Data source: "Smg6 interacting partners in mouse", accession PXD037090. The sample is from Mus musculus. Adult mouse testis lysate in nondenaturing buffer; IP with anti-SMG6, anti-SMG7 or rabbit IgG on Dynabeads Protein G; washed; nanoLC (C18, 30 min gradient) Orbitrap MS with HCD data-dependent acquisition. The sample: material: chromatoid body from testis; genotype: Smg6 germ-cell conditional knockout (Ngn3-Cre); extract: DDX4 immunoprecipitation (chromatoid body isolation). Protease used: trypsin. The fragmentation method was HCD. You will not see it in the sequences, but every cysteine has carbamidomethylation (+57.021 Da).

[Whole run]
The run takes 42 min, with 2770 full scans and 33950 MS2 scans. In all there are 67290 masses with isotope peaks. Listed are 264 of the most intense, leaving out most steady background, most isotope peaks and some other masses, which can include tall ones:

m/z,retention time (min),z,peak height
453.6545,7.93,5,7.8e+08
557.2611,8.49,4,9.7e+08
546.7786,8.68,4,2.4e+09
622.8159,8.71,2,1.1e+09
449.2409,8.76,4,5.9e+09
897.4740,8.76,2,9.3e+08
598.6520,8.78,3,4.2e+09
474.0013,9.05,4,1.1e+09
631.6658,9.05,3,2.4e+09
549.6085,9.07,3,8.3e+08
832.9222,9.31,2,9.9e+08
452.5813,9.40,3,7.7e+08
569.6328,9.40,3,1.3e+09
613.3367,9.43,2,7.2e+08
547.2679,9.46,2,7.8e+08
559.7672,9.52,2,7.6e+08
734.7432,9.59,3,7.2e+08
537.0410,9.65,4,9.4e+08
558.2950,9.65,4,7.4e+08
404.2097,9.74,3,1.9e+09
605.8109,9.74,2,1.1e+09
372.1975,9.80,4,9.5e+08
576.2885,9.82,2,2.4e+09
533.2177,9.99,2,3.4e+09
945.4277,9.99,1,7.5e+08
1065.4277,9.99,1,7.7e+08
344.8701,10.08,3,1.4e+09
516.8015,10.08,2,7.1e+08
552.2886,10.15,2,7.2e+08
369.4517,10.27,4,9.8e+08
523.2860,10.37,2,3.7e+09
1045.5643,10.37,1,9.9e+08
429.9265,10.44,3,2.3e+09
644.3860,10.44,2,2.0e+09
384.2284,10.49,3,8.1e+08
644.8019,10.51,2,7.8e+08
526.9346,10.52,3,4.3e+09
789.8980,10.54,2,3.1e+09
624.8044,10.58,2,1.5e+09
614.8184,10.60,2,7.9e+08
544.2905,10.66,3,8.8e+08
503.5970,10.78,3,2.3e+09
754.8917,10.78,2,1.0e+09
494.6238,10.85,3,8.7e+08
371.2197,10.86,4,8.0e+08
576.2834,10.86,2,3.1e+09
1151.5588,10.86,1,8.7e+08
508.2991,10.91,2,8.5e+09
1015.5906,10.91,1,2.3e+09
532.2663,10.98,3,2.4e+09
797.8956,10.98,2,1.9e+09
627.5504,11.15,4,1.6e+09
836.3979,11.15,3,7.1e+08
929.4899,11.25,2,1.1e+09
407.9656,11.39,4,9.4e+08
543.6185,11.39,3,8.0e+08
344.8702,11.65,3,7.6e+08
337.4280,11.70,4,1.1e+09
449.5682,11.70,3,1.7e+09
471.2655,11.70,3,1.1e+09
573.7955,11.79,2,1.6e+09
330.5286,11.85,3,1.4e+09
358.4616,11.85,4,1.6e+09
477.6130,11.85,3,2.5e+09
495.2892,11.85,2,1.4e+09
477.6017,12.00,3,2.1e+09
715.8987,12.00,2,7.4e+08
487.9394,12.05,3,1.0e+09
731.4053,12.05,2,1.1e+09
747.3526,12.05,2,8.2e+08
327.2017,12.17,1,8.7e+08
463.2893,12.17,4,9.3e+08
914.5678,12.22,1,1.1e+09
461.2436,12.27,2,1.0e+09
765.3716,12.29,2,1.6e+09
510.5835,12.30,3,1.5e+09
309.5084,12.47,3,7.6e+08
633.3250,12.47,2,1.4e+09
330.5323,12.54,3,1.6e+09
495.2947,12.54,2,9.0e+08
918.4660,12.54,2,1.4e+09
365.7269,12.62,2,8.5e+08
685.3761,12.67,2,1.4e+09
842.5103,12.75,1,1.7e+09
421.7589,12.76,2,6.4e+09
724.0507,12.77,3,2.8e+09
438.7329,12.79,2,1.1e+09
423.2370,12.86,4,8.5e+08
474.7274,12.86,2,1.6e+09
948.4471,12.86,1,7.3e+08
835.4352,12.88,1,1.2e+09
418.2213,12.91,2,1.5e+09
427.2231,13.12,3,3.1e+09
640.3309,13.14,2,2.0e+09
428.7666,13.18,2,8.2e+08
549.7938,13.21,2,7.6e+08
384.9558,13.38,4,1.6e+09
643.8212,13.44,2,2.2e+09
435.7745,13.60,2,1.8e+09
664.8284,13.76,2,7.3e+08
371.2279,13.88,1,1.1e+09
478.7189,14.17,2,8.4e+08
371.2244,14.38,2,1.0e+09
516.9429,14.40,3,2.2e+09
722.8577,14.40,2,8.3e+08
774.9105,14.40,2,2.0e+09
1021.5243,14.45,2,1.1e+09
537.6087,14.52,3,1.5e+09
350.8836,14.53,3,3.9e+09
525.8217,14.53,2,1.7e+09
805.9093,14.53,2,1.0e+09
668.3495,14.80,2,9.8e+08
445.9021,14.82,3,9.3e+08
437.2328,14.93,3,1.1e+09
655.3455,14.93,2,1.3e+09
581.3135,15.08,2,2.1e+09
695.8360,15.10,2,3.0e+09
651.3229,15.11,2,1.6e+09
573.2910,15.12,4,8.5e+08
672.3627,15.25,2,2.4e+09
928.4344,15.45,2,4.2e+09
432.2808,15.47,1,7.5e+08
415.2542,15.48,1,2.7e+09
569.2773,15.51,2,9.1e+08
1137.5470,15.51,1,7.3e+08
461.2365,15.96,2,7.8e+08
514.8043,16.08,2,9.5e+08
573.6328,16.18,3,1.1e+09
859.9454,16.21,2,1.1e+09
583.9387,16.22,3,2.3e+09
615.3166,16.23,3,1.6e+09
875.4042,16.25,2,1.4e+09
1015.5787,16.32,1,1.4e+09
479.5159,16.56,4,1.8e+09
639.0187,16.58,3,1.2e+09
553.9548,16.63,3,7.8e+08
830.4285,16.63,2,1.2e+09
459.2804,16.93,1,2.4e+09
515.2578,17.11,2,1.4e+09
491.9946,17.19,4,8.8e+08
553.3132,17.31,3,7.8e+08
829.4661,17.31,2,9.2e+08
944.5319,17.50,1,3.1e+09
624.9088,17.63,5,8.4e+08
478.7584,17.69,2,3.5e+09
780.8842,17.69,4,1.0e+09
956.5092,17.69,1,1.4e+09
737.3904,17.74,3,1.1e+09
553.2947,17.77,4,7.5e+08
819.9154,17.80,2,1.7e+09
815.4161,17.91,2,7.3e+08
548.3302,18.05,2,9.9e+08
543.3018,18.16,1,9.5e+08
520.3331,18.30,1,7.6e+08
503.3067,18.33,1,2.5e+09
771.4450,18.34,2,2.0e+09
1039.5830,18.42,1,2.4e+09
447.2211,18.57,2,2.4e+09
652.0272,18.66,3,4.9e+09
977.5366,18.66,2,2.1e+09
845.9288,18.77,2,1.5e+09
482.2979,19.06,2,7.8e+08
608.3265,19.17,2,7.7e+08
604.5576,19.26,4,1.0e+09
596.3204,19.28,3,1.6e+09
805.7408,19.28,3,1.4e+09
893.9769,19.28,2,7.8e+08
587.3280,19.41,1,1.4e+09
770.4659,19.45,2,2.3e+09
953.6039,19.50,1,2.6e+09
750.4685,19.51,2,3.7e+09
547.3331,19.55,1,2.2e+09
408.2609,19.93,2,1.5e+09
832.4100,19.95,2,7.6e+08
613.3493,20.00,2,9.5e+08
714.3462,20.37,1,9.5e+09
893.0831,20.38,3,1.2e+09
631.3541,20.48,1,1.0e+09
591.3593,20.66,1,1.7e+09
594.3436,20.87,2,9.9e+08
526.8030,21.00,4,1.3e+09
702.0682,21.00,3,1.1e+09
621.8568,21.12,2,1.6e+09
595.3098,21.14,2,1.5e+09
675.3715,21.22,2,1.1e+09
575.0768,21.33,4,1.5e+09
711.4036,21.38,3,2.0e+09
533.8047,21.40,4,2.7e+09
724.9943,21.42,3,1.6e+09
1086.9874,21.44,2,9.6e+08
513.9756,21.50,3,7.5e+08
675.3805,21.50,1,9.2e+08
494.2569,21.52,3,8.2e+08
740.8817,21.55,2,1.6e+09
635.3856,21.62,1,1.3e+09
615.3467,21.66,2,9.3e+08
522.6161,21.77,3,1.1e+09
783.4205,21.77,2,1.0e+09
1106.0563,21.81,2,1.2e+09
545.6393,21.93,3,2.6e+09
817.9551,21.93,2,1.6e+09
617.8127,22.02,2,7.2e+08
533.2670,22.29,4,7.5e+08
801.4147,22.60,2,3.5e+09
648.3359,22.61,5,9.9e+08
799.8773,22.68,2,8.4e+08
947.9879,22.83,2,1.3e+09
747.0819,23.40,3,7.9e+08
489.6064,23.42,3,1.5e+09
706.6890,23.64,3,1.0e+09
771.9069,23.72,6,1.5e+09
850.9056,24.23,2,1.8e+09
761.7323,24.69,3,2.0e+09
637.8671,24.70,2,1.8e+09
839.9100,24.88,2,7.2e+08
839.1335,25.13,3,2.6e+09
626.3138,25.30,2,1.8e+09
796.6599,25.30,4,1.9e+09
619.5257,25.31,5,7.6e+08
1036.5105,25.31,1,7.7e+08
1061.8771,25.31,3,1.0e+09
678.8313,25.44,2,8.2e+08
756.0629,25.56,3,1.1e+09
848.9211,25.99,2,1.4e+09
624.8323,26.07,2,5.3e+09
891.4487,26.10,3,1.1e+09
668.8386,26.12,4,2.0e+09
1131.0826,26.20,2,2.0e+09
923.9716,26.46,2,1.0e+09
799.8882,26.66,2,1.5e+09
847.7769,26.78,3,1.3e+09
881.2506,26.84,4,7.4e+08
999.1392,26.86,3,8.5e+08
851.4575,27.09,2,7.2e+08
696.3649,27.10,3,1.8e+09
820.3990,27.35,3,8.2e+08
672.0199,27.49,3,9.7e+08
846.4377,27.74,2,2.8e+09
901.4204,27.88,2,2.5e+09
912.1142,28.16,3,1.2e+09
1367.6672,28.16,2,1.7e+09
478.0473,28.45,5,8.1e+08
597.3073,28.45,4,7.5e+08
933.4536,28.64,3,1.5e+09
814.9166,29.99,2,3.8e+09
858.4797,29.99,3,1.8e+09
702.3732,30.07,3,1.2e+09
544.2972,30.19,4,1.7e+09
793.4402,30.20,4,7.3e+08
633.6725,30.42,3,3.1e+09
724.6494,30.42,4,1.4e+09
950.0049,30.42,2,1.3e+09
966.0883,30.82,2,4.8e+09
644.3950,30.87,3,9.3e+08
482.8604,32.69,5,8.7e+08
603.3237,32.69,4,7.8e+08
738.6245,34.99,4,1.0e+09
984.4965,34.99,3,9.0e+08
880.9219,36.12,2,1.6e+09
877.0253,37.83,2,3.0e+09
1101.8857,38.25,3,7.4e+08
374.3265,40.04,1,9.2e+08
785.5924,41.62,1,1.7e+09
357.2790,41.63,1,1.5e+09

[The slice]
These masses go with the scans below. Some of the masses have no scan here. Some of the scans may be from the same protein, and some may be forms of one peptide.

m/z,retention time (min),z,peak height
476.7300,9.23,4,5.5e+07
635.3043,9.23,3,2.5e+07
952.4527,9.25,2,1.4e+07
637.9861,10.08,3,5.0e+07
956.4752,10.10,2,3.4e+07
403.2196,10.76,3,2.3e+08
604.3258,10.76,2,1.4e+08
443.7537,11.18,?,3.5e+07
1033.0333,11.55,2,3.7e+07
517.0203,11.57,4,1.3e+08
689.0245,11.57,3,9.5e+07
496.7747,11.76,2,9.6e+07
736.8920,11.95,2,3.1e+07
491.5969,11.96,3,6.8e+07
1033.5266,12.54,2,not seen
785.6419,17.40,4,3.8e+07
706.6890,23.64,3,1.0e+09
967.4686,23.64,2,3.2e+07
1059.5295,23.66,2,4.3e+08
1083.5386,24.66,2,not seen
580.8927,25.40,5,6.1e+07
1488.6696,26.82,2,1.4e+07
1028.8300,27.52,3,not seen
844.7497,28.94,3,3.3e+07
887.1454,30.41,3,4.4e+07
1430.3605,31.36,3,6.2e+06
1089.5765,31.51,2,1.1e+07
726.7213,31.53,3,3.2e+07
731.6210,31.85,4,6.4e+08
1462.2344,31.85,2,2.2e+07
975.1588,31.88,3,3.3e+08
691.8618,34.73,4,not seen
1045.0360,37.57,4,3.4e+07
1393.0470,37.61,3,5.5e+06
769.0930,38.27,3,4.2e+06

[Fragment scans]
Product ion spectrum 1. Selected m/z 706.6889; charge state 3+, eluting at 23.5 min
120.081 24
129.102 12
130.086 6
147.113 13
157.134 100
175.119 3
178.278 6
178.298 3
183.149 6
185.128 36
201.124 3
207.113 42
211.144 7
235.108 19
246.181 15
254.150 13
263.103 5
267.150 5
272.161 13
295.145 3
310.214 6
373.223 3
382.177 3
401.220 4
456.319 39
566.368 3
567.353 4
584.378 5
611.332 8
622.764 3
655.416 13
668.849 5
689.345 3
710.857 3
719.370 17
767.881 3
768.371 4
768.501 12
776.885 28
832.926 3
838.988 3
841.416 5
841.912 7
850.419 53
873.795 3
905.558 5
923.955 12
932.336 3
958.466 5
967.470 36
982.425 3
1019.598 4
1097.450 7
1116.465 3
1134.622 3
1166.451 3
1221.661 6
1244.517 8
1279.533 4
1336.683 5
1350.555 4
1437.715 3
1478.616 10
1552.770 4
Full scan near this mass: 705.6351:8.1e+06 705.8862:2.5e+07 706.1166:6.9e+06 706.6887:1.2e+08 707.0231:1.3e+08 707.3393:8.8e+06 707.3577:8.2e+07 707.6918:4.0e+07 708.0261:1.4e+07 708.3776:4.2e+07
Ions assigned: 147.11 y_1 | 246.18 y_2 | 456.32 y_4 | 584.38 y_5 | 655.42 y_6 | 768.50 y_7 | 905.56 y_8 | 1019.60 y_9 | 1134.62 y_10 | 1221.66 y_11 | 611.33 y_11(2+) | 1336.68 y_12 | 668.85 y_12(2+) | 719.37 y_13(2+) | 1552.77 y_14 | 776.89 y_14(2+) | 850.42 y_15(2+) | 923.96 y_16(2+) | 967.47 y_17(2+) | 185.13 b_2 | 272.16 b_3 | 1350.56 b_12 | 129.10 y_1-18 | 130.09 y_1-17 | 567.35 y_5-17 | 710.86 y_13-17(2+) | 767.88 y_14-18(2+) | 768.37 y_14-17(2+) | 841.42 y_15-18(2+) | 841.91 y_15-17(2+) | 958.47 y_17-18(2+) | 254.15 b_3-18 | 401.22 b_4-18 | 157.13 a_2 | 183.15 int(PL-28) | 201.12 int(IS) | 207.11 int(SF-28) | 211.14 int(PL) | 235.11 int(SF) | 263.10 int(FD) | 267.15 int(FF-28) | 295.15 int(FF) | 310.21 int(PLV) | 382.18 int(SFF) | 120.08 F immonium
Top candidate: AISFFDTDSDNHLAQPLVK (0.99)
Protein: ATP-dependent RNA helicase DDX4 (Ddx4, Q61496)

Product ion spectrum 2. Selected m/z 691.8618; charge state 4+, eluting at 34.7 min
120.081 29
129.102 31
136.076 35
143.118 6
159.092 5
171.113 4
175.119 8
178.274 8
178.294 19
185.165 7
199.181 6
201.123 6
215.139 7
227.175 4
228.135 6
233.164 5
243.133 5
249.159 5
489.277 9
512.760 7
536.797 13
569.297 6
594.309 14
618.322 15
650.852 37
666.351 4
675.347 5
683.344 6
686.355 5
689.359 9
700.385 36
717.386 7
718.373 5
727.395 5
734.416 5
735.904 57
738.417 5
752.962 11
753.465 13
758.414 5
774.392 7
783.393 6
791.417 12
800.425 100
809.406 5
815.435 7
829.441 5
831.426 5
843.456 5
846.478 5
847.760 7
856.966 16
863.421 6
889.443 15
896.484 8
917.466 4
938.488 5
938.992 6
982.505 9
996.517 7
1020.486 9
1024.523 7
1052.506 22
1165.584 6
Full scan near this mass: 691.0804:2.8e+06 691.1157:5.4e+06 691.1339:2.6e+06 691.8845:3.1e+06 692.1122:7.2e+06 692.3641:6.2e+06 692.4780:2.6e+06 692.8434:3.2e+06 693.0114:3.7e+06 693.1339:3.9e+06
Ions assigned: 175.12 y_1 | 489.28 y_4 | 689.36 y_6 | 536.80 y_9(2+) | 594.31 y_10(2+) | 650.85 y_11(2+) | 700.39 y_12(2+) | 735.90 y_13(2+) | 800.43 y_14(2+) | 856.97 y_15(2+) | 938.49 y_16(2+) | 1024.52 y_18(2+) | 618.32 b_5 | 717.39 b_6 | 889.44 b_8 | 1052.51 b_9 | 1165.58 b_10 | 683.34 b_12(2+) | 727.40 y_13-17(2+) | 791.42 y_14-18(2+) | 143.12 int(AV-28) | 171.11 int(AV) | 201.12 int(IS) | 215.14 int(IE-28) | 228.14 int(NL) | 243.13 int(IE) | 120.08 F immonium | 136.08 Y immonium | 938.99 y_16(2+) 13C
Top candidate: LKDFNVGDYIEAVLDRNLAENISR (0.98)
Protein: Glycogen phosphorylase, brain form (Pygb, Q8CI94)

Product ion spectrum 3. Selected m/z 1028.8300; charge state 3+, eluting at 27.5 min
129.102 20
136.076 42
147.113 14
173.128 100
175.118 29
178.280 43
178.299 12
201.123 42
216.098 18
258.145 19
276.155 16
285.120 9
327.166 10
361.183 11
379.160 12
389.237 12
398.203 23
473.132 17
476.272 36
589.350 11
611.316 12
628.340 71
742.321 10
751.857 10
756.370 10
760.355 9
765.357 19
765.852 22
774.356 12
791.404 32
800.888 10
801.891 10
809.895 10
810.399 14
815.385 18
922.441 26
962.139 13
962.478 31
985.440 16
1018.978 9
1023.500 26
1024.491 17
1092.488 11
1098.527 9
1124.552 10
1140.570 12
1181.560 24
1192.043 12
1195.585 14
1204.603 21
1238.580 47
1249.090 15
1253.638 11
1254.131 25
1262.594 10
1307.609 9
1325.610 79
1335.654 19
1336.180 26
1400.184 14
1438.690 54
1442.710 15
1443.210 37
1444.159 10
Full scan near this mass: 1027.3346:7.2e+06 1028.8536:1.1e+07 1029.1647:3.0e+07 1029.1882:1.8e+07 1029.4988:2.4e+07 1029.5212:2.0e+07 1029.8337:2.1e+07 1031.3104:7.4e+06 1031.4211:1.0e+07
Ions assigned: no assignments
Top candidate: no confident match

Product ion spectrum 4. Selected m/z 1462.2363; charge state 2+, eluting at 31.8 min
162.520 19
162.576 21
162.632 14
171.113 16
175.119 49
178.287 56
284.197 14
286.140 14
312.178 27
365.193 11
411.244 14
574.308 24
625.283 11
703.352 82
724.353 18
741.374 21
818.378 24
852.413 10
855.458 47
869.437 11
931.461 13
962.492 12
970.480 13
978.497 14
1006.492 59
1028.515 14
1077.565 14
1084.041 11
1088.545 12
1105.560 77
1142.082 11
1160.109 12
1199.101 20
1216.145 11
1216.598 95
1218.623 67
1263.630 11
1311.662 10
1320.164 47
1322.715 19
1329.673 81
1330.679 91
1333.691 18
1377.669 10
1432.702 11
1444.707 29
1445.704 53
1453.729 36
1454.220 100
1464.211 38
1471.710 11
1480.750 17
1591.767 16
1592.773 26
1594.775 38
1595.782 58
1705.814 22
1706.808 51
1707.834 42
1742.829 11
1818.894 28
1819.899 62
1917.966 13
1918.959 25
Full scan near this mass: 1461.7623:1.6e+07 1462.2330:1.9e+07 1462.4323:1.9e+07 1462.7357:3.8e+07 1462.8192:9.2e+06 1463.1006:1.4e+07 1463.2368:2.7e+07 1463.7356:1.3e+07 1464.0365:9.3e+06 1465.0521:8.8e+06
Ions assigned: 175.12 y_1 | 312.18 y_2 | 411.24 y_3 | 574.31 y_4 | 703.35 y_5 | 818.38 y_6 | 931.46 y_7 | 1216.60 y_10 | 1329.67 y_11 | 1444.71 y_12 | 1591.77 y_13 | 1705.81 y_14 | 1818.89 y_15 | 1917.97 y_16 | 171.11 b_2 | 286.14 b_3 | 741.37 b_7 | 869.44 b_8 | 1006.49 b_9 | 1105.56 b_10 | 1594.78 b_14 | 1311.66 y_11-18 | 625.28 b_6-17 | 724.35 b_7-17 | 852.41 b_8-17 | 1088.55 b_10-17 | 978.50 a_9 | 1077.57 a_10 | 1453.73 parent-17(2+) | 365.19 int(VQH) | 1330.68 y_11 13C | 1454.22 parent-17(2+) 13C | 1592.77 y_13 13C | 1595.78 b_14 13C | 1918.96 y_16 13C
Top candidate: GLDIENVQHVINFDLPSTIDEYVHR (0.99)
Protein: ATP-dependent RNA helicase DDX4 (Ddx4, Q61496)

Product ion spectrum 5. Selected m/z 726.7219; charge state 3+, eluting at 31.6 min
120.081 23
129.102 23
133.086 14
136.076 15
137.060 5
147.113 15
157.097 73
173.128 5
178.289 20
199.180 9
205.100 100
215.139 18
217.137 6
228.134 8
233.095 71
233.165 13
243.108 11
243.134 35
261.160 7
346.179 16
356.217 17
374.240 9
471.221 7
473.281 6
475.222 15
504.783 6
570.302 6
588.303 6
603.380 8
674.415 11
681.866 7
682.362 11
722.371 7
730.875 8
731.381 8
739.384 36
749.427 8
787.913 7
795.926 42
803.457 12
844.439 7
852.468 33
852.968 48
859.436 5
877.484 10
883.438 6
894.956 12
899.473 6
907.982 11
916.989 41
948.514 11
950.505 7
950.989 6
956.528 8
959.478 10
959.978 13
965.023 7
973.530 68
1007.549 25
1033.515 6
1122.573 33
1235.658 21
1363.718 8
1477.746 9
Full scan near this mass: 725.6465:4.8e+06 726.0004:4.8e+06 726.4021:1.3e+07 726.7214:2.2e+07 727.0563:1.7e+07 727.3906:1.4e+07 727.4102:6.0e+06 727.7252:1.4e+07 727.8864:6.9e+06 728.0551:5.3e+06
Ions assigned: 147.11 y_1 | 374.24 y_3 | 603.38 y_5 | 674.42 y_6 | 803.46 y_7 | 1007.55 y_9 | 1122.57 y_10 | 1235.66 y_11 | 1363.72 y_12 | 682.36 y_12(2+) | 1477.75 y_13 | 739.38 y_13(2+) | 795.93 y_14(2+) | 852.47 y_15(2+) | 916.99 y_16(2+) | 973.53 y_17(2+) | 233.10 b_2 | 346.18 b_3 | 475.22 b_4 | 588.30 b_5 | 959.98 b_17(2+) | 129.10 y_1-18 | 730.88 y_13-17(2+) | 907.98 y_16-18(2+) | 965.02 y_17-17(2+) | 205.10 a_2 | 215.14 int(LE-28) | 228.13 int(LN) | 243.11 int(NQ) | 243.13 int(LE) | 356.22 int(LEL) | 471.22 int(NQLD) | 120.08 F immonium | 731.38 y_13-17(2+) 13C | 852.97 y_15(2+) 13C
Top candidate: TMLELLNQLDGFEATKNIK (0.99)
Protein: 26S proteasome regulatory subunit 8 (Psmc5, P62196)

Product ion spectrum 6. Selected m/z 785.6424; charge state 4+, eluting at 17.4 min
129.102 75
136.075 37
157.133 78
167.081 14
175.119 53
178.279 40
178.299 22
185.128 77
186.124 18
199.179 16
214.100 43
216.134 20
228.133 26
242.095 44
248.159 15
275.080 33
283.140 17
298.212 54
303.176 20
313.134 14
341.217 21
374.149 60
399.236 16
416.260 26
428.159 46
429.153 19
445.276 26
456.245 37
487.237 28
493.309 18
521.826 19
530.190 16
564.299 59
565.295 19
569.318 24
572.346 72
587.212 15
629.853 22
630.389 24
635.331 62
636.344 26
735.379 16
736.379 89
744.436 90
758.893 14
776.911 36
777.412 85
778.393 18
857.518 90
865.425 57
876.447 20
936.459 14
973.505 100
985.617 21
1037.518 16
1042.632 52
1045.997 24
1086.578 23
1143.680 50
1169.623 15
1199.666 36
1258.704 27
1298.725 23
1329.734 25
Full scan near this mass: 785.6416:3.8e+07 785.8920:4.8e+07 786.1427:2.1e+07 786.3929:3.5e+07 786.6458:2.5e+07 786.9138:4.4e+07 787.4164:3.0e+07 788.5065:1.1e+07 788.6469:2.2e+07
Ions assigned: 248.16 y_2 | 564.30 y_5 | 635.33 y_6 | 736.38 y_7 | 865.43 y_8 | 936.46 y_9 | 185.13 b_2 | 298.21 b_3 | 129.10 y_1-18 | 636.34 b_11-18(2+) | 157.13 a_2 | 136.08 Y immonium
Top candidate: ALLLSKLEYEEHKQDYENAETASTQTK (0.90)
Protein: G kinase-anchoring protein 1 (Gkap1, Q9JMB0)

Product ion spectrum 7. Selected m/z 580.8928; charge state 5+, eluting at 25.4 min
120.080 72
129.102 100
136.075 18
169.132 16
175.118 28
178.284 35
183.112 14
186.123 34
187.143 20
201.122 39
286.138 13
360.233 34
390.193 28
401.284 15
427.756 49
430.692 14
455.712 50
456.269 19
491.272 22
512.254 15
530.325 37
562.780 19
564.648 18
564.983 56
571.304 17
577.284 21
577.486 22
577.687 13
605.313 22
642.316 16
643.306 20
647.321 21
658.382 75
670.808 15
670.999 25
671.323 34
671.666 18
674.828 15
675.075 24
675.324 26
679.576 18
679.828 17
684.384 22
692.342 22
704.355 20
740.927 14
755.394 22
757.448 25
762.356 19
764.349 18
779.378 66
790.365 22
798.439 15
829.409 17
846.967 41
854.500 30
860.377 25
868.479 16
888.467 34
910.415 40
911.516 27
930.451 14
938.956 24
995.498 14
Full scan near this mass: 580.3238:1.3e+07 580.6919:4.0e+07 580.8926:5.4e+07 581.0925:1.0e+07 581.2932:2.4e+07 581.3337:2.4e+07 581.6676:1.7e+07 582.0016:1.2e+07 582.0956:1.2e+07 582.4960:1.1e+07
Ions assigned: no assignments
Top candidate: no peptide assigned

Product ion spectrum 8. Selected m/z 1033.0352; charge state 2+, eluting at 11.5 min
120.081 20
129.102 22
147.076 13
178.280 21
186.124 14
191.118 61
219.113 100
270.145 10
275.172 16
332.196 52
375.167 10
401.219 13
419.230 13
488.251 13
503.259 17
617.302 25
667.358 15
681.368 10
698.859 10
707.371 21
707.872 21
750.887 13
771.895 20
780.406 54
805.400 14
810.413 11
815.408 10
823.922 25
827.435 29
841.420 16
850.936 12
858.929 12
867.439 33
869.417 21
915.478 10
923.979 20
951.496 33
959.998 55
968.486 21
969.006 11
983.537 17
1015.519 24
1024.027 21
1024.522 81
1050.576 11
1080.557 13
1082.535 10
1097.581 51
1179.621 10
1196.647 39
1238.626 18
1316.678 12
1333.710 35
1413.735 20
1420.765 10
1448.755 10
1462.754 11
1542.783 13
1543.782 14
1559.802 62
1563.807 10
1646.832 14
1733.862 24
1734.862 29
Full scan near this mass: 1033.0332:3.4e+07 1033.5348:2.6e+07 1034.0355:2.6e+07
Ions assigned: 147.08 y_1 | 275.17 y_2 | 503.26 y_5 | 617.30 y_6 | 827.44 y_8 | 983.54 y_9 | 1097.58 y_10 | 1196.65 y_11 | 1333.71 y_12 | 667.36 y_12(2+) | 1462.75 y_13 | 1559.80 y_14 | 780.41 y_14(2+) | 1646.83 y_15 | 823.92 y_15(2+) | 923.98 y_17(2+) | 219.11 b_2 | 332.20 b_3 | 419.23 b_4 | 869.42 b_8 | 968.49 b_9 | 1082.54 b_10 | 1238.63 b_11 | 1448.76 b_13 | 810.41 b_15(2+) | 1733.86 b_16 | 867.44 b_16(2+) | 960.00 b_18(2+) | 1080.56 y_10-17 | 1179.62 y_11-17 | 1316.68 y_12-17 | 1542.78 y_14-17 | 771.90 y_14-17(2+) | 815.41 y_15-17(2+) | 915.48 y_17-17(2+) | 401.22 b_4-18 | 488.25 b_5-18 | 858.93 b_16-17(2+) | 951.50 b_18-17(2+) | 191.12 a_2 | 841.42 a_8 | 1420.77 a_13 | 1024.03 parent-18(2+) | 1024.52 parent-17(2+) | 186.12 int(GK) | 120.08 F immonium | 1543.78 y_14-17 13C | 1734.86 b_16 13C
Top candidate: AFLSSPEHVNRPINGNGKQ (0.99)
Protein: Glutathione S-transferase P 1 (Gstp1, P19157) (or a close relative)

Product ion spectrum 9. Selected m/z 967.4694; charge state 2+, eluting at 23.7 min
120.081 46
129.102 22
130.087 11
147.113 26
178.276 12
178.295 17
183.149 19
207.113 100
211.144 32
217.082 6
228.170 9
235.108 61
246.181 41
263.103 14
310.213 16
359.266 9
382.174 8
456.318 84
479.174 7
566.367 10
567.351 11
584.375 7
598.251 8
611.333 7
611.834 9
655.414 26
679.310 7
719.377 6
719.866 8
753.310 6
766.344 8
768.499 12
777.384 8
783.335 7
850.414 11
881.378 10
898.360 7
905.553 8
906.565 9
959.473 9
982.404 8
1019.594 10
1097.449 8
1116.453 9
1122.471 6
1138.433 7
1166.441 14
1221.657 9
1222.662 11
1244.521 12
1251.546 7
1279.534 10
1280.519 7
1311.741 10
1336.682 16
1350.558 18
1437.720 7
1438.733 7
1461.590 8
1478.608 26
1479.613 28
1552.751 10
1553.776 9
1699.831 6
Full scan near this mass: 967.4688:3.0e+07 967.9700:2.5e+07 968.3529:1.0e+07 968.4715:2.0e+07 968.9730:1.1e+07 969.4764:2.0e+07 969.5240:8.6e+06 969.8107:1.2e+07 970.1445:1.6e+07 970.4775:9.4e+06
Compared with scan 1, this peptide measures about 184.12 Da lighter. The two peak together, so the shorter may have broken off the longer in the ion source. Shared peaks include scan 1's y_8, y_9, y_11, y_11(2+), y_12, y_13(2+), y_14 and y_15(2+). Shifted by that mass: scan 1's b_12 to 1166.44 (b_10 here).
Ions assigned: 147.11 y_1 | 246.18 y_2 | 359.27 y_3 | 456.32 y_4 | 584.38 y_5 | 655.41 y_6 | 768.50 y_7 | 905.55 y_8 | 1019.59 y_9 | 1221.66 y_11 | 611.33 y_11(2+) | 1336.68 y_12 | 1437.72 y_13 | 719.38 y_13(2+) | 1552.75 y_14 | 1699.83 y_15 | 850.41 y_15(2+) | 235.11 b_2 | 382.17 b_3 | 598.25 b_5 | 1166.44 b_10 | 1279.53 b_11 | 1350.56 b_12 | 1478.61 b_13 | 129.10 y_1-18 | 130.09 y_1-17 | 228.17 y_2-18 | 567.35 y_5-17 | 1461.59 b_13-17 | 207.11 a_2 | 183.15 int(PL-28) | 211.14 int(PL) | 217.08 int(DT) | 263.10 int(FD) | 310.21 int(PLV) | 479.17 int(FDTD) | 120.08 F immonium | 611.83 y_11(2+) 13C | 1222.66 y_11 13C | 1438.73 y_13 13C | 1479.61 b_13 13C
Top candidate: SFFDTDSDNHLAQPLVK (0.99)
Protein: ATP-dependent RNA helicase DDX4 (Ddx4, Q61496)

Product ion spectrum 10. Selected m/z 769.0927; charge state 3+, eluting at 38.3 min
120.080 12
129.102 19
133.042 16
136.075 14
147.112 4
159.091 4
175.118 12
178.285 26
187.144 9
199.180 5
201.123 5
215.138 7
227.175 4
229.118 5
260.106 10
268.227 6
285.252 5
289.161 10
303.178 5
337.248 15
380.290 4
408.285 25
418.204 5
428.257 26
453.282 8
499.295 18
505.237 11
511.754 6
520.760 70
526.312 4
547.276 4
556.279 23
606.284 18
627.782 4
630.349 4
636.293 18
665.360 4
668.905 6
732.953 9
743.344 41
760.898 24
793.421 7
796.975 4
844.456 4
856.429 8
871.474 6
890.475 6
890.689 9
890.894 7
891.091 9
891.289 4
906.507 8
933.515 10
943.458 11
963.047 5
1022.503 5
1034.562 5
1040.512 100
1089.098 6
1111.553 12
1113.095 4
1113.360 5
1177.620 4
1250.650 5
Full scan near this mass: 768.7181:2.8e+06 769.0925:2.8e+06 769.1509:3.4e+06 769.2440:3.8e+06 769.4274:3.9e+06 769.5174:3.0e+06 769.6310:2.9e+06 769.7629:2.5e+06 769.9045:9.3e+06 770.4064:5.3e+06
Ions assigned: 175.12 y_1 | 303.18 y_2 | 418.20 y_3 | 630.35 y_5 | 793.42 y_6 | 906.51 y_7 | 665.36 y_17(3+) | 215.14 b_2 | 187.14 a_2 | 120.08 F immonium | 136.08 Y immonium
Top candidate: TLPLLFLNLGGEMLYVLDQR (0.90)
Protein: Protein OSCP1 (Oscp1, Q8BHW2)

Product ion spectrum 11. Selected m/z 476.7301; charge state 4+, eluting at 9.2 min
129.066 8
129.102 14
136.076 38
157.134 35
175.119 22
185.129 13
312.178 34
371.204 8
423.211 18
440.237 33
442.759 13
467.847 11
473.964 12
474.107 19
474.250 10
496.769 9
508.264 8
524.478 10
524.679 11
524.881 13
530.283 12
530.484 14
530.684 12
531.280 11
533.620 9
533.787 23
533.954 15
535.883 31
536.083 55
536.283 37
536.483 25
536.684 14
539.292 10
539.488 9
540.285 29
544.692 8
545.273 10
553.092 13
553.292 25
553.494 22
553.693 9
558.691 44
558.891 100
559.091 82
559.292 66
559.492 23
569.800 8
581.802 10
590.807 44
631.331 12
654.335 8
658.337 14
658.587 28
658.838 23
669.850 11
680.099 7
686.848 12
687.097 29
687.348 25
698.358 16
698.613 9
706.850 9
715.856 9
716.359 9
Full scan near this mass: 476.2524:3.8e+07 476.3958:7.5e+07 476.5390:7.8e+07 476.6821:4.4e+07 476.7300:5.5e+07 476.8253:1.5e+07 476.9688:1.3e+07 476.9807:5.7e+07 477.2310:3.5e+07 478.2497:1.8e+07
Ions assigned: 371.20 y_3 | 508.26 y_4 | 496.77 y_9(2+) | 540.29 y_10(2+) | 590.81 y_11(2+) | 715.86 y_13(2+) | 185.13 b_2 | 129.10 y_1-18 | 531.28 y_10-18(2+) | 581.80 y_11-18(2+) | 706.85 y_13-18(2+) | 157.13 a_2 | 136.08 Y immonium | 716.36 y_13(2+) 13C
Top candidate: AIECSYTSADGLKHHSK (0.90)
Protein: 7-dehydrocholesterol reductase (Dhcr7, O88455)

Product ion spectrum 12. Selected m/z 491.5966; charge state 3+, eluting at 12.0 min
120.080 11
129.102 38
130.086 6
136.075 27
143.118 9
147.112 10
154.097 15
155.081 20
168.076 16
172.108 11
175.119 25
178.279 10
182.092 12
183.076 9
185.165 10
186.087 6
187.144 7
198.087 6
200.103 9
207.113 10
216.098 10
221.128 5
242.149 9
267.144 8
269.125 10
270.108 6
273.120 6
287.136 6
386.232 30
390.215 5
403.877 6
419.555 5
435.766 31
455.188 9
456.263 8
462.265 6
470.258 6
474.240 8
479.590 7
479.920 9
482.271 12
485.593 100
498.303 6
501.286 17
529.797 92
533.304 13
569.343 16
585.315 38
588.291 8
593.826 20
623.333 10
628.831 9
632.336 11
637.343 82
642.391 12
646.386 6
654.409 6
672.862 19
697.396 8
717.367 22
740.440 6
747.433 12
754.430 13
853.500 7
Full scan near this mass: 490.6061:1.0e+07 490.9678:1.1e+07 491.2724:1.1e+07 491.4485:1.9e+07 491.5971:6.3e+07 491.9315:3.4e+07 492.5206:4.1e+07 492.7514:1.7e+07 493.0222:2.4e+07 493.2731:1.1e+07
Ions assigned: 175.12 y_1 | 386.23 y_7(2+) | 435.77 y_8(2+) | 501.29 y_9(2+) | 529.80 y_10(2+) | 593.83 y_11(2+) | 637.34 y_12(2+) | 672.86 y_13(2+) | 200.10 b_2 | 287.14 b_3 | 456.26 y_4-17 | 754.43 y_7-17 | 853.50 y_8-17 | 585.32 y_11-17(2+) | 628.83 y_12-17(2+) | 182.09 b_2-18 | 183.08 b_2-17 | 269.13 b_3-18 | 270.11 b_3-17 | 455.19 b_5-17 | 172.11 a_2 | 485.59 parent-18(3+) | 186.09 int(QG) | 198.09 int(SQ-18) | 216.10 int(SQ) | 242.15 int(QL) | 273.12 int(SQG)
Top candidate: QASQGMVGQLAARR (0.99)
Protein: RuvB-like 2 (Ruvbl2, Q9WTM5)

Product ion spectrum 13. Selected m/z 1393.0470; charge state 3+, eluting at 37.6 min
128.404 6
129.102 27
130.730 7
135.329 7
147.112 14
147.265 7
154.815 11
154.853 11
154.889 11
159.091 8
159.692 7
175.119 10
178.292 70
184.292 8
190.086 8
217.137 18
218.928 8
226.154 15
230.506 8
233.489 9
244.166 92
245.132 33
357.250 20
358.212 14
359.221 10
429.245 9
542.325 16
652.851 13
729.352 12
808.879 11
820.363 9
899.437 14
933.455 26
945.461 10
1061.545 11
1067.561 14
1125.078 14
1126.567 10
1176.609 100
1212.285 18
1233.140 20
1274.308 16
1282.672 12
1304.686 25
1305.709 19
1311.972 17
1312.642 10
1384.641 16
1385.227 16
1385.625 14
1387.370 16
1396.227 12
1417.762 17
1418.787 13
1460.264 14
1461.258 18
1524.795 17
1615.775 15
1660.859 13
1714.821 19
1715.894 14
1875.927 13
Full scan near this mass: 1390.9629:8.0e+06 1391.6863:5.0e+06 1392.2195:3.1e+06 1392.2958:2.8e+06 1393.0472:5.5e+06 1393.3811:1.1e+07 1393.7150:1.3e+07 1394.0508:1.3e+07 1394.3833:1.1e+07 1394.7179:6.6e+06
Ions assigned: 147.11 y_1 | 244.17 y_2 | 357.25 y_3 | 542.33 y_5 | 1176.61 y_10 | 1304.69 y_11 | 652.85 y_11(2+) | 1417.76 y_12 | 1067.56 y_18(2+) | 1125.08 y_19(2+) | 1460.26 y_25(2+) | 1660.86 y_28(2+) | 245.13 b_2 | 358.21 b_3 | 429.25 b_4 | 729.35 b_7 | 1615.78 b_14 | 1714.82 b_15 | 129.10 y_1-18 | 226.15 y_2-18 | 1061.55 y_9-18 | 1715.89 y_29-18(2+) | 899.44 b_16-18(2+) | 217.14 a_2 | 1387.37 parent-17(3+) | 159.09 W immonium
Top candidate: MLLADQGQSWKEEVVTIDTWMQGLLKPTCLYGQLPK (0.90)
Protein: Glutathione S-transferase P 1 (Gstp1, P19157) (or a close relative)

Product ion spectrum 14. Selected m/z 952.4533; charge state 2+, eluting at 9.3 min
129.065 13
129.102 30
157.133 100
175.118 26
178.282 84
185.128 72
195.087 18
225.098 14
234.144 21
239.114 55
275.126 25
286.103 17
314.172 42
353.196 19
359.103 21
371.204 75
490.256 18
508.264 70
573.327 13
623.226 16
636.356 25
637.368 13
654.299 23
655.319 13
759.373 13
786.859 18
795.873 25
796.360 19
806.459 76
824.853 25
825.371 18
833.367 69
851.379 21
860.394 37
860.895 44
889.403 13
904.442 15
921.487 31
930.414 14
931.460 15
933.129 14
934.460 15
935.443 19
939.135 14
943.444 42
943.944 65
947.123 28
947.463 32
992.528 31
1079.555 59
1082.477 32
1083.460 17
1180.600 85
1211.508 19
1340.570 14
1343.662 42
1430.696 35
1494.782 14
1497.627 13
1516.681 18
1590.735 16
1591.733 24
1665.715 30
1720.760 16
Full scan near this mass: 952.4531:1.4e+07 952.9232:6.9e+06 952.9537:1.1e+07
Same neutral mass as scan 11, at another charge and at about the same time. Recurring here: scan 11's b_2, y_3 and y_4.
Ions assigned: 234.14 y_2 | 371.20 y_3 | 508.26 y_4 | 636.36 y_5 | 806.46 y_7 | 921.49 y_8 | 992.53 y_9 | 1079.56 y_10 | 1180.60 y_11 | 1343.66 y_12 | 1430.70 y_13 | 1590.74 y_14 | 795.87 y_14(2+) | 860.39 y_15(2+) | 185.13 b_2 | 314.17 b_3 | 129.10 y_1-18 | 353.20 y_3-18 | 490.26 y_4-18 | 786.86 y_14-18(2+) | 851.38 y_15-18(2+) | 1516.68 b_14-17 | 157.13 a_2 | 943.44 parent-18(2+) | 943.94 parent-17(2+) | 225.10 int(HS) | 275.13 int(HH) | 860.90 y_15(2+) 13C | 1591.73 y_14 13C
Top candidate: AIECSYTSADGLKHHSK (0.99)
Protein: 7-dehydrocholesterol reductase (Dhcr7, O88455)

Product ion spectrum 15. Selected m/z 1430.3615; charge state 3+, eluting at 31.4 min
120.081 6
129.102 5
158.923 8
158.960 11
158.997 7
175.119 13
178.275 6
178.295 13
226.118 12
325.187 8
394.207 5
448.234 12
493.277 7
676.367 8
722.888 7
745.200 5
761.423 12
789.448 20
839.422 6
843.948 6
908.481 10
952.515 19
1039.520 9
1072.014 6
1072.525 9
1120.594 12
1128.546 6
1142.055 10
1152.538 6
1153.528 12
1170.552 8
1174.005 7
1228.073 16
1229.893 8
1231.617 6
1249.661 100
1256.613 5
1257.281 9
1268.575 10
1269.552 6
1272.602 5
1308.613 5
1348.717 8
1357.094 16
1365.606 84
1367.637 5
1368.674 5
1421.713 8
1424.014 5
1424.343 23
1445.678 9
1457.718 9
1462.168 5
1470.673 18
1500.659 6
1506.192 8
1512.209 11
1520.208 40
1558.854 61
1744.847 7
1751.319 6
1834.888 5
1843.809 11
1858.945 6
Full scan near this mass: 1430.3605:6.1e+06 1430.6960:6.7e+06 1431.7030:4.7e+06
Ions assigned: 175.12 y_1 | 761.42 y_7 | 908.48 y_8 | 1039.52 y_9 | 1249.66 y_11 | 1348.72 y_12 | 1558.85 y_14 | 1072.01 y_19(2+) | 1272.60 y_22(2+) | 1445.68 b_14 | 1744.85 b_17 | 1142.06 b_21(2+) | 1170.55 b_22(2+) | 1228.07 b_23(2+) | 1365.61 b_25(2+) | 1470.67 b_27(2+) | 1520.21 b_28(2+) | 722.89 y_13-17(2+) | 1357.09 b_25-17(2+) | 1462.17 b_27-17(2+) | 1424.01 parent-18(3+) | 1424.34 parent-17(3+) | 325.19 int(PIN) | 120.08 F immonium
Top candidate: ASFSQGPINSANRDISVLQCHGDCDPLVPLMFGSLTVER as its M+1 isotope (0.90)
Protein: Acyl-protein thioesterase 1 (Lypla1, P97823)

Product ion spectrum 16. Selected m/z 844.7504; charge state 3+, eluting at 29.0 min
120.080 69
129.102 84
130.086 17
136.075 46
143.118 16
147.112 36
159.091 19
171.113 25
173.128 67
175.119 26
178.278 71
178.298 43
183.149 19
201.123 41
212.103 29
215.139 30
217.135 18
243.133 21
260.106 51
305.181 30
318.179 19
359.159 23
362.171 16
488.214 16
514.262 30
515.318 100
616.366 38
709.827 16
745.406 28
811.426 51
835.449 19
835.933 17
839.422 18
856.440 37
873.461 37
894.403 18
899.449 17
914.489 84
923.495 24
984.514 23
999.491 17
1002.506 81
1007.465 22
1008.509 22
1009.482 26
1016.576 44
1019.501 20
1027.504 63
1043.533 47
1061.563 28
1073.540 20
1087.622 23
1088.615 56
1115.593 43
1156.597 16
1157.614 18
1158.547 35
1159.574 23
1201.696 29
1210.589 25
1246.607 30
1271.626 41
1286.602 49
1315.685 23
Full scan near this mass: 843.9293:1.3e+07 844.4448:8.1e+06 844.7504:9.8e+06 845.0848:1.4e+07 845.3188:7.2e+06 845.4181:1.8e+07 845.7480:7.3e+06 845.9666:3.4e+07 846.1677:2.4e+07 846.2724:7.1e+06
Ions assigned: 147.11 y_1 | 305.18 y_3 | 515.32 y_5 | 616.37 y_6 | 745.41 y_7 | 873.46 y_8 | 1002.51 y_9 | 1115.59 y_10 | 811.43 b_8 | 1027.50 b_10 | 514.26 b_10(2+) | 1158.55 b_11 | 1286.60 b_12 | 129.10 y_1-18 | 130.09 y_1-17 | 201.12 y_2-17 | 856.44 y_8-17
Top candidate: SSISHSVLSEMQMIEQETPLSAK (0.99)
Protein: ADP-ribosylation factor GTPase-activating protein 2 (Arfgap2, Q99K28)

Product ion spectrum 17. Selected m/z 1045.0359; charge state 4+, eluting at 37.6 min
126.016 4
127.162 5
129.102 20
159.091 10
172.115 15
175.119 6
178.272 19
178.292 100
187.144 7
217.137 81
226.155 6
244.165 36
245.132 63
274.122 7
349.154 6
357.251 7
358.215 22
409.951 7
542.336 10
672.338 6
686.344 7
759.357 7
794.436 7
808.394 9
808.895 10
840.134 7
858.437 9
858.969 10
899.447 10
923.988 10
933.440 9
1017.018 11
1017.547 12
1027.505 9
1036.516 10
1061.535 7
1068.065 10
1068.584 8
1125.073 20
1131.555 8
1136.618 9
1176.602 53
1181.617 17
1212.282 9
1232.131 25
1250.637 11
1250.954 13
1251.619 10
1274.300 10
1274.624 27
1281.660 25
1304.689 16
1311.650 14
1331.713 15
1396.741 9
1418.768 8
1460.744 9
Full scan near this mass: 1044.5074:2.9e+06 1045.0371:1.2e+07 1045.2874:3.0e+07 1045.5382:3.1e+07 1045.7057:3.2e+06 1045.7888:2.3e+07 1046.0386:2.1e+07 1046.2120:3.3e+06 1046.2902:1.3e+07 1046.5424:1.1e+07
Same neutral mass as scan 13, in a different charge state and at about the same time. Shared peaks include that scan's b_2, b_3, y_2, y_3, y_5, y_10, y_11 and y_19(2+).
Ions assigned: 244.17 y_2 | 357.25 y_3 | 542.34 y_5 | 1176.60 y_10 | 1304.69 y_11 | 794.44 y_14(2+) | 923.99 y_16(2+) | 1125.07 y_19(2+) | 1181.62 y_20(2+) | 1232.13 y_21(2+) | 1281.66 y_22(2+) | 1311.65 y_34(3+) | 245.13 b_2 | 358.22 b_3 | 672.34 b_6 | 808.39 b_14(2+) | 1274.30 b_33(3+) | 129.10 y_1-18 | 226.16 y_2-18 | 1061.54 y_9-18 | 899.45 b_16-18(2+) | 217.14 a_2 | 274.12 int(CL) | 159.09 W immonium | 808.90 b_14(2+) 13C | 1274.62 b_33(3+) 13C
Top candidate: MLLADQGQSWKEEVVTIDTWMQGLLKPTCLYGQLPK (0.90)
Protein: Glutathione S-transferase P 1 (Gstp1, P19157) (or a close relative)

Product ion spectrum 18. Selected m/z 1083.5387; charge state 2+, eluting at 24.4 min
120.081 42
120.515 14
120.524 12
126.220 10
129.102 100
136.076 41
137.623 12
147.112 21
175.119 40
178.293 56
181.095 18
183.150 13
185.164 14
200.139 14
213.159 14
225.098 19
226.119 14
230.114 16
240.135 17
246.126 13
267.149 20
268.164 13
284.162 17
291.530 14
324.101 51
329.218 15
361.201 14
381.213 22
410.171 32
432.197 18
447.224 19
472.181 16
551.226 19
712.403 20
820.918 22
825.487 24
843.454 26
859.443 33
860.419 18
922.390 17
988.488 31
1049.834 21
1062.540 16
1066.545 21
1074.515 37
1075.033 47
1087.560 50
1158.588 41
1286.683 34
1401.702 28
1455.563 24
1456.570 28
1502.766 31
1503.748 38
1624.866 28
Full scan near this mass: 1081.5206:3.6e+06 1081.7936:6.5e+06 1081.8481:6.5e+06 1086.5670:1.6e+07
Ions assigned: 175.12 y_1 | 432.20 y_3 | 859.44 y_8 | 988.49 y_9 | 1087.56 y_10 | 1158.59 y_11 | 1286.68 y_12 | 1401.70 y_13 | 1502.77 y_14 | 324.10 b_2 | 551.23 b_4 | 1074.52 parent-18(2+) | 1075.03 parent-17(2+) | 136.08 Y immonium
Top candidate: YCINLTDKAVEAALTACPR (0.99)
Protein: Protein AMN1 homolog (Amn1, B8JKV0)

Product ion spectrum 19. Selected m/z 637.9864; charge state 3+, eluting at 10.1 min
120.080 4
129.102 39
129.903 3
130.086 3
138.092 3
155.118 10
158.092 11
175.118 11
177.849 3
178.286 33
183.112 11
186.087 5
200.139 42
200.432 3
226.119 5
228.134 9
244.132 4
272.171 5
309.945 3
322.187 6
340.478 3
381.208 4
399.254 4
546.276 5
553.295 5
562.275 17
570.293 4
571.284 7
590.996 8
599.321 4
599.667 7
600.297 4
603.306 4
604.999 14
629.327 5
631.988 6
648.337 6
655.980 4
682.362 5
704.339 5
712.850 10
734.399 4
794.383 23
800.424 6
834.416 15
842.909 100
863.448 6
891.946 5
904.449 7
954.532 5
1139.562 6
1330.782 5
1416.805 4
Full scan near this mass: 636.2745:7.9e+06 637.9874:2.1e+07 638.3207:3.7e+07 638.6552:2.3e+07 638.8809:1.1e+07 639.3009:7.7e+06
Ions assigned: 175.12 y_1 | 272.17 y_2 | 1139.56 y_11 | 648.34 y_12(2+) | 712.85 y_13(2+) | 794.38 y_14(2+) | 842.91 y_15(2+) | 562.28 y_15(3+) | 228.13 b_2 | 158.09 y_1-17 | 704.34 y_13-17(2+) | 200.14 a_2 | 631.99 parent-18(3+) | 186.09 int(GQ)
Top candidate: NLPYERPGQQQSGQGPR (0.90)
Protein: PAS domain containing repressor 1 (Pasd1, J9JI72)

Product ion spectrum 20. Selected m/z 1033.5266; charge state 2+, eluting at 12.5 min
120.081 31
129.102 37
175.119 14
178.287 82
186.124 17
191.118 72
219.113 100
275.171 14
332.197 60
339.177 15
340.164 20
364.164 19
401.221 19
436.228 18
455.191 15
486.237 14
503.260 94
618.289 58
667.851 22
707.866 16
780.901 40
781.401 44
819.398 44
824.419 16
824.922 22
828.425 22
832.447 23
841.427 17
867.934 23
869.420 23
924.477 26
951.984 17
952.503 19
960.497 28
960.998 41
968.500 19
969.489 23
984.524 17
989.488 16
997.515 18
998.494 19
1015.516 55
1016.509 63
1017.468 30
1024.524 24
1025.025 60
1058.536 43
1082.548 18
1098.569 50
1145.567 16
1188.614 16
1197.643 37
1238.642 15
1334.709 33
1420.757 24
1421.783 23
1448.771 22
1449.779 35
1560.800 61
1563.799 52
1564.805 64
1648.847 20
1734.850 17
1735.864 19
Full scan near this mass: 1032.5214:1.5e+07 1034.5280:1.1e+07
Against scan 8, this peptide measures about 0.98 Da heavier. Recurring here: scan 8's b_2, b_3, b_8, b_9, b_11, b_13, y_2 and y_5. Moved by the same mass, divided by the ion's charge: scan 8's b_16 to 1734.85, b_16(2+) to 867.93, b_18(2+) to 960.50, y_6 to 618.29, y_8 to 828.43.
Ions assigned: 275.17 y_2 | 503.26 y_5 | 618.29 y_6 | 828.43 y_8 | 984.52 y_9 | 1098.57 y_10 | 1197.64 y_11 | 1334.71 y_12 | 667.85 y_12(2+) | 1560.80 y_14 | 780.90 y_14(2+) | 824.42 y_15(2+) | 924.48 y_17(2+) | 219.11 b_2 | 332.20 b_3 | 869.42 b_8 | 968.50 b_9 | 1238.64 b_11 | 1448.77 b_13 | 1563.80 b_14 | 1734.85 b_16 | 867.93 b_16(2+) | 960.50 b_18(2+) | 486.24 y_5-17 | 989.49 y_18-17(2+) | 401.22 b_4-18 | 951.98 b_18-17(2+) | 191.12 a_2 | 841.43 a_8 | 1024.52 parent-18(2+) | 1025.03 parent-17(2+) | 186.12 int(GK) | 364.16 int(PEH) | 120.08 F immonium | 781.40 y_14(2+) 13C | 824.92 y_15(2+) 13C | 961.00 b_18(2+) 13C | 1449.78 b_13 13C | 1564.81 b_14 13C | 1735.86 b_16 13C
Top candidate: AFLSSPEHVNRPIN[+0.9840]GNGKQ (0.99)
Protein: Glutathione S-transferase P 1 (Gstp1, P19157) (or a close relative)

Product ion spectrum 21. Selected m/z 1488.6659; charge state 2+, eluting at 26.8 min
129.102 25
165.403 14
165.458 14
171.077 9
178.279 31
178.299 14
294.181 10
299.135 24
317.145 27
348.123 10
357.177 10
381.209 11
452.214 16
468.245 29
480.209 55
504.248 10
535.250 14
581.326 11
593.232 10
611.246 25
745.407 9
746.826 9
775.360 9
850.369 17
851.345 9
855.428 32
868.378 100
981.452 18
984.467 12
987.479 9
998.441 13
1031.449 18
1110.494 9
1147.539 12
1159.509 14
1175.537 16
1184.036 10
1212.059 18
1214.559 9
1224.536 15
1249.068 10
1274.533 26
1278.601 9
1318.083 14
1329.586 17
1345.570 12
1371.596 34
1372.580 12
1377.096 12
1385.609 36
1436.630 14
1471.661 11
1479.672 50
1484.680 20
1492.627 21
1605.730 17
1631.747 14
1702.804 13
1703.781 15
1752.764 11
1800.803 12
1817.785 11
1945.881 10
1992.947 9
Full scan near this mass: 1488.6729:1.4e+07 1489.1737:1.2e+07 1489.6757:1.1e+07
Ions assigned: 981.45 y_9 | 1110.49 y_10 | 1224.54 y_11 | 1371.60 y_12 | 1484.68 y_13 | 1631.75 y_14 | 1702.80 y_15 | 1945.88 y_17 | 1249.07 y_21(2+) | 317.15 b_3 | 480.21 b_4 | 611.25 b_5 | 868.38 b_7 | 1031.45 b_8 | 1159.51 b_9 | 1274.53 b_10 | 1345.57 b_11 | 1492.63 b_12 | 746.83 b_12(2+) | 1605.73 b_13 | 1752.76 b_14 | 998.44 b_16(2+) | 1147.54 b_19(2+) | 1212.06 b_20(2+) | 1385.61 b_23(2+) | 1800.80 y_16-17 | 1436.63 y_24-17(2+) | 171.08 b_2-18 | 299.14 b_3-18 | 593.23 b_5-18 | 850.37 b_7-18 | 851.35 b_7-17 | 1377.10 b_23-17(2+) | 452.21 a_4 | 1479.67 parent-18(2+) | 348.12 int(TMD) | 357.18 int(NEL)
Top candidate: STQYMKEYQDAFLFNELKGETMDTS (0.99)
Protein: RuvB-like 2 (Ruvbl2, Q9WTM5)

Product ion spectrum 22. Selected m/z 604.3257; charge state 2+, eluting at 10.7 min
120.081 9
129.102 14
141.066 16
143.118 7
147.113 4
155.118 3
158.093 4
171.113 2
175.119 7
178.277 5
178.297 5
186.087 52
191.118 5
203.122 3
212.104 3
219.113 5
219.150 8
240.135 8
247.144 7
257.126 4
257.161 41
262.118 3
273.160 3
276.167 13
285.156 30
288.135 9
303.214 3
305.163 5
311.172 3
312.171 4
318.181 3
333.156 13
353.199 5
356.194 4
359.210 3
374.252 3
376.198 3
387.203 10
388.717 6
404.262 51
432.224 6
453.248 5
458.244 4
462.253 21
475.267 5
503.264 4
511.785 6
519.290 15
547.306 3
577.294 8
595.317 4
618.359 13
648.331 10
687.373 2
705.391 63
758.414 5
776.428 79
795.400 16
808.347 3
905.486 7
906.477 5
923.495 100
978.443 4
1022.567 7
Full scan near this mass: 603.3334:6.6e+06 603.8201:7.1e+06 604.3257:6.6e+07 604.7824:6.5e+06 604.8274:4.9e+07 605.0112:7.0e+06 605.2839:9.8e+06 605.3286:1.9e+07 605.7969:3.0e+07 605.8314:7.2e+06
Ions assigned: 147.11 y_1 | 303.21 y_2 | 404.26 y_3 | 519.29 y_4 | 618.36 y_5 | 705.39 y_6 | 353.20 y_6(2+) | 776.43 y_7 | 388.72 y_7(2+) | 923.50 y_8 | 462.25 y_8(2+) | 1022.57 y_9 | 511.79 y_9(2+) | 547.31 y_10(2+) | 186.09 b_3 | 285.16 b_4 | 432.22 b_5 | 503.26 b_6 | 129.10 y_1-18 | 687.37 y_6-18 | 758.41 y_7-18 | 905.49 y_8-18 | 906.48 y_8-17 | 453.25 y_8-18(2+) | 158.09 a_3 | 257.16 a_4 | 475.27 a_6 | 595.32 parent-18(2+) | 143.12 int(AV-28) | 171.11 int(AV) | 191.12 int(FA-28) | 219.11 int(FA) | 219.15 int(VF-28) | 247.14 int(VF) | 318.18 int(AVF) | 120.08 F immonium
Top candidate: GGAVFASVDTRK (0.99)
Protein: ATP-dependent RNA helicase DDX4 (Ddx4, Q61496)

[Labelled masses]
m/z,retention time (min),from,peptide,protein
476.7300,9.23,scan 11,AIECSYTSADGLKHHSK,Dhcr7
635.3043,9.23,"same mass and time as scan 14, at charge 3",AIECSYTSADGLKHHSK,Dhcr7
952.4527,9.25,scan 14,AIECSYTSADGLKHHSK,Dhcr7
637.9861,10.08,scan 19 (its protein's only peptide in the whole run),NLPYERPGQQQSGQGPR,Pasd1 (rests on one peptide)
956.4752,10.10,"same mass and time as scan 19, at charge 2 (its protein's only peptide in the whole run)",NLPYERPGQQQSGQGPR,Pasd1 (rests on one peptide)
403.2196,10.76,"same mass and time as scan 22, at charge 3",GGAVFASVDTRK,Ddx4
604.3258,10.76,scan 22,GGAVFASVDTRK,Ddx4
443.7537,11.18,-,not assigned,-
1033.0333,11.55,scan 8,AFLSSPEHVNRPINGNGKQ,Gstp1 (or a close relative)
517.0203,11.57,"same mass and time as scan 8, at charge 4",AFLSSPEHVNRPINGNGKQ,Gstp1 (or a close relative)
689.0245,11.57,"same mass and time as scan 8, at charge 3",AFLSSPEHVNRPINGNGKQ,Gstp1 (or a close relative)
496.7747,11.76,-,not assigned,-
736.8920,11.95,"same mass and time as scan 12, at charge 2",QASQGMVGQLAARR,Ruvbl2
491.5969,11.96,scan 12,QASQGMVGQLAARR,Ruvbl2
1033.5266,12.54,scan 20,AFLSSPEHVNRPIN[+0.9840]GNGKQ,Gstp1 (or a close relative)
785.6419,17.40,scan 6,ALLLSKLEYEEHKQDYENAETASTQTK,Gkap1
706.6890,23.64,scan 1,AISFFDTDSDNHLAQPLVK,Ddx4
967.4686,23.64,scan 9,SFFDTDSDNHLAQPLVK,Ddx4
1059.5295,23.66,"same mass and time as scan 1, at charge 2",AISFFDTDSDNHLAQPLVK,Ddx4
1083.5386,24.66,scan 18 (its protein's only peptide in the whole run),YCINLTDKAVEAALTACPR,Amn1 (rests on one peptide)
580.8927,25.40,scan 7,not assigned,-
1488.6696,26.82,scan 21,STQYMKEYQDAFLFNELKGETMDTS,Ruvbl2
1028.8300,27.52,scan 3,not assigned,-
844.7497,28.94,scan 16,SSISHSVLSEMQMIEQETPLSAK,Arfgap2
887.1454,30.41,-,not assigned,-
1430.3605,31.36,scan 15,ASFSQGPINSANRDISVLQCHGDCDPLVPLMFGSLTVER as its M+1 isotope,Lypla1
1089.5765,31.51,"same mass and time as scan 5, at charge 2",TMLELLNQLDGFEATKNIK,Psmc5
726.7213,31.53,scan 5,TMLELLNQLDGFEATKNIK,Psmc5
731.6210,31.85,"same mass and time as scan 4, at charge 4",GLDIENVQHVINFDLPSTIDEYVHR,Ddx4
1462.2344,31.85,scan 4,GLDIENVQHVINFDLPSTIDEYVHR,Ddx4
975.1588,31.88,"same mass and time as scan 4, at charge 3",GLDIENVQHVINFDLPSTIDEYVHR,Ddx4
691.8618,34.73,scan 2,LKDFNVGDYIEAVLDRNLAENISR,Pygb
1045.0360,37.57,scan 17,MLLADQGQSWKEEVVTIDTWMQGLLKPTCLYGQLPK,Gstp1 (or a close relative)
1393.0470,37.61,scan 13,MLLADQGQSWKEEVVTIDTWMQGLLKPTCLYGQLPK,Gstp1 (or a close relative)
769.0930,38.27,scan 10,TLPLLFLNLGGEMLYVLDQR,Oscp1

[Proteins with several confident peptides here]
- Scans 1, 4, 9 and 22: 4 peptides of ATP-dependent RNA helicase DDX4 (Ddx4, Q61496). These scans cover residues 576-600, 613-631 and 663-674 of its 702 residues.
- Scans 8, 13, 17 and 20: 2 peptides of Glutathione S-transferase P 1 (Gstp1, P19157). These scans cover residues 20-55 and 192-210 of its 210 residues. Each could also come from a close relative.
- Scans 12 and 21: 2 peptides of RuvB-like 2 (Ruvbl2, Q9WTM5). These scans cover residues 41-54 and 439-463 of its 463 residues.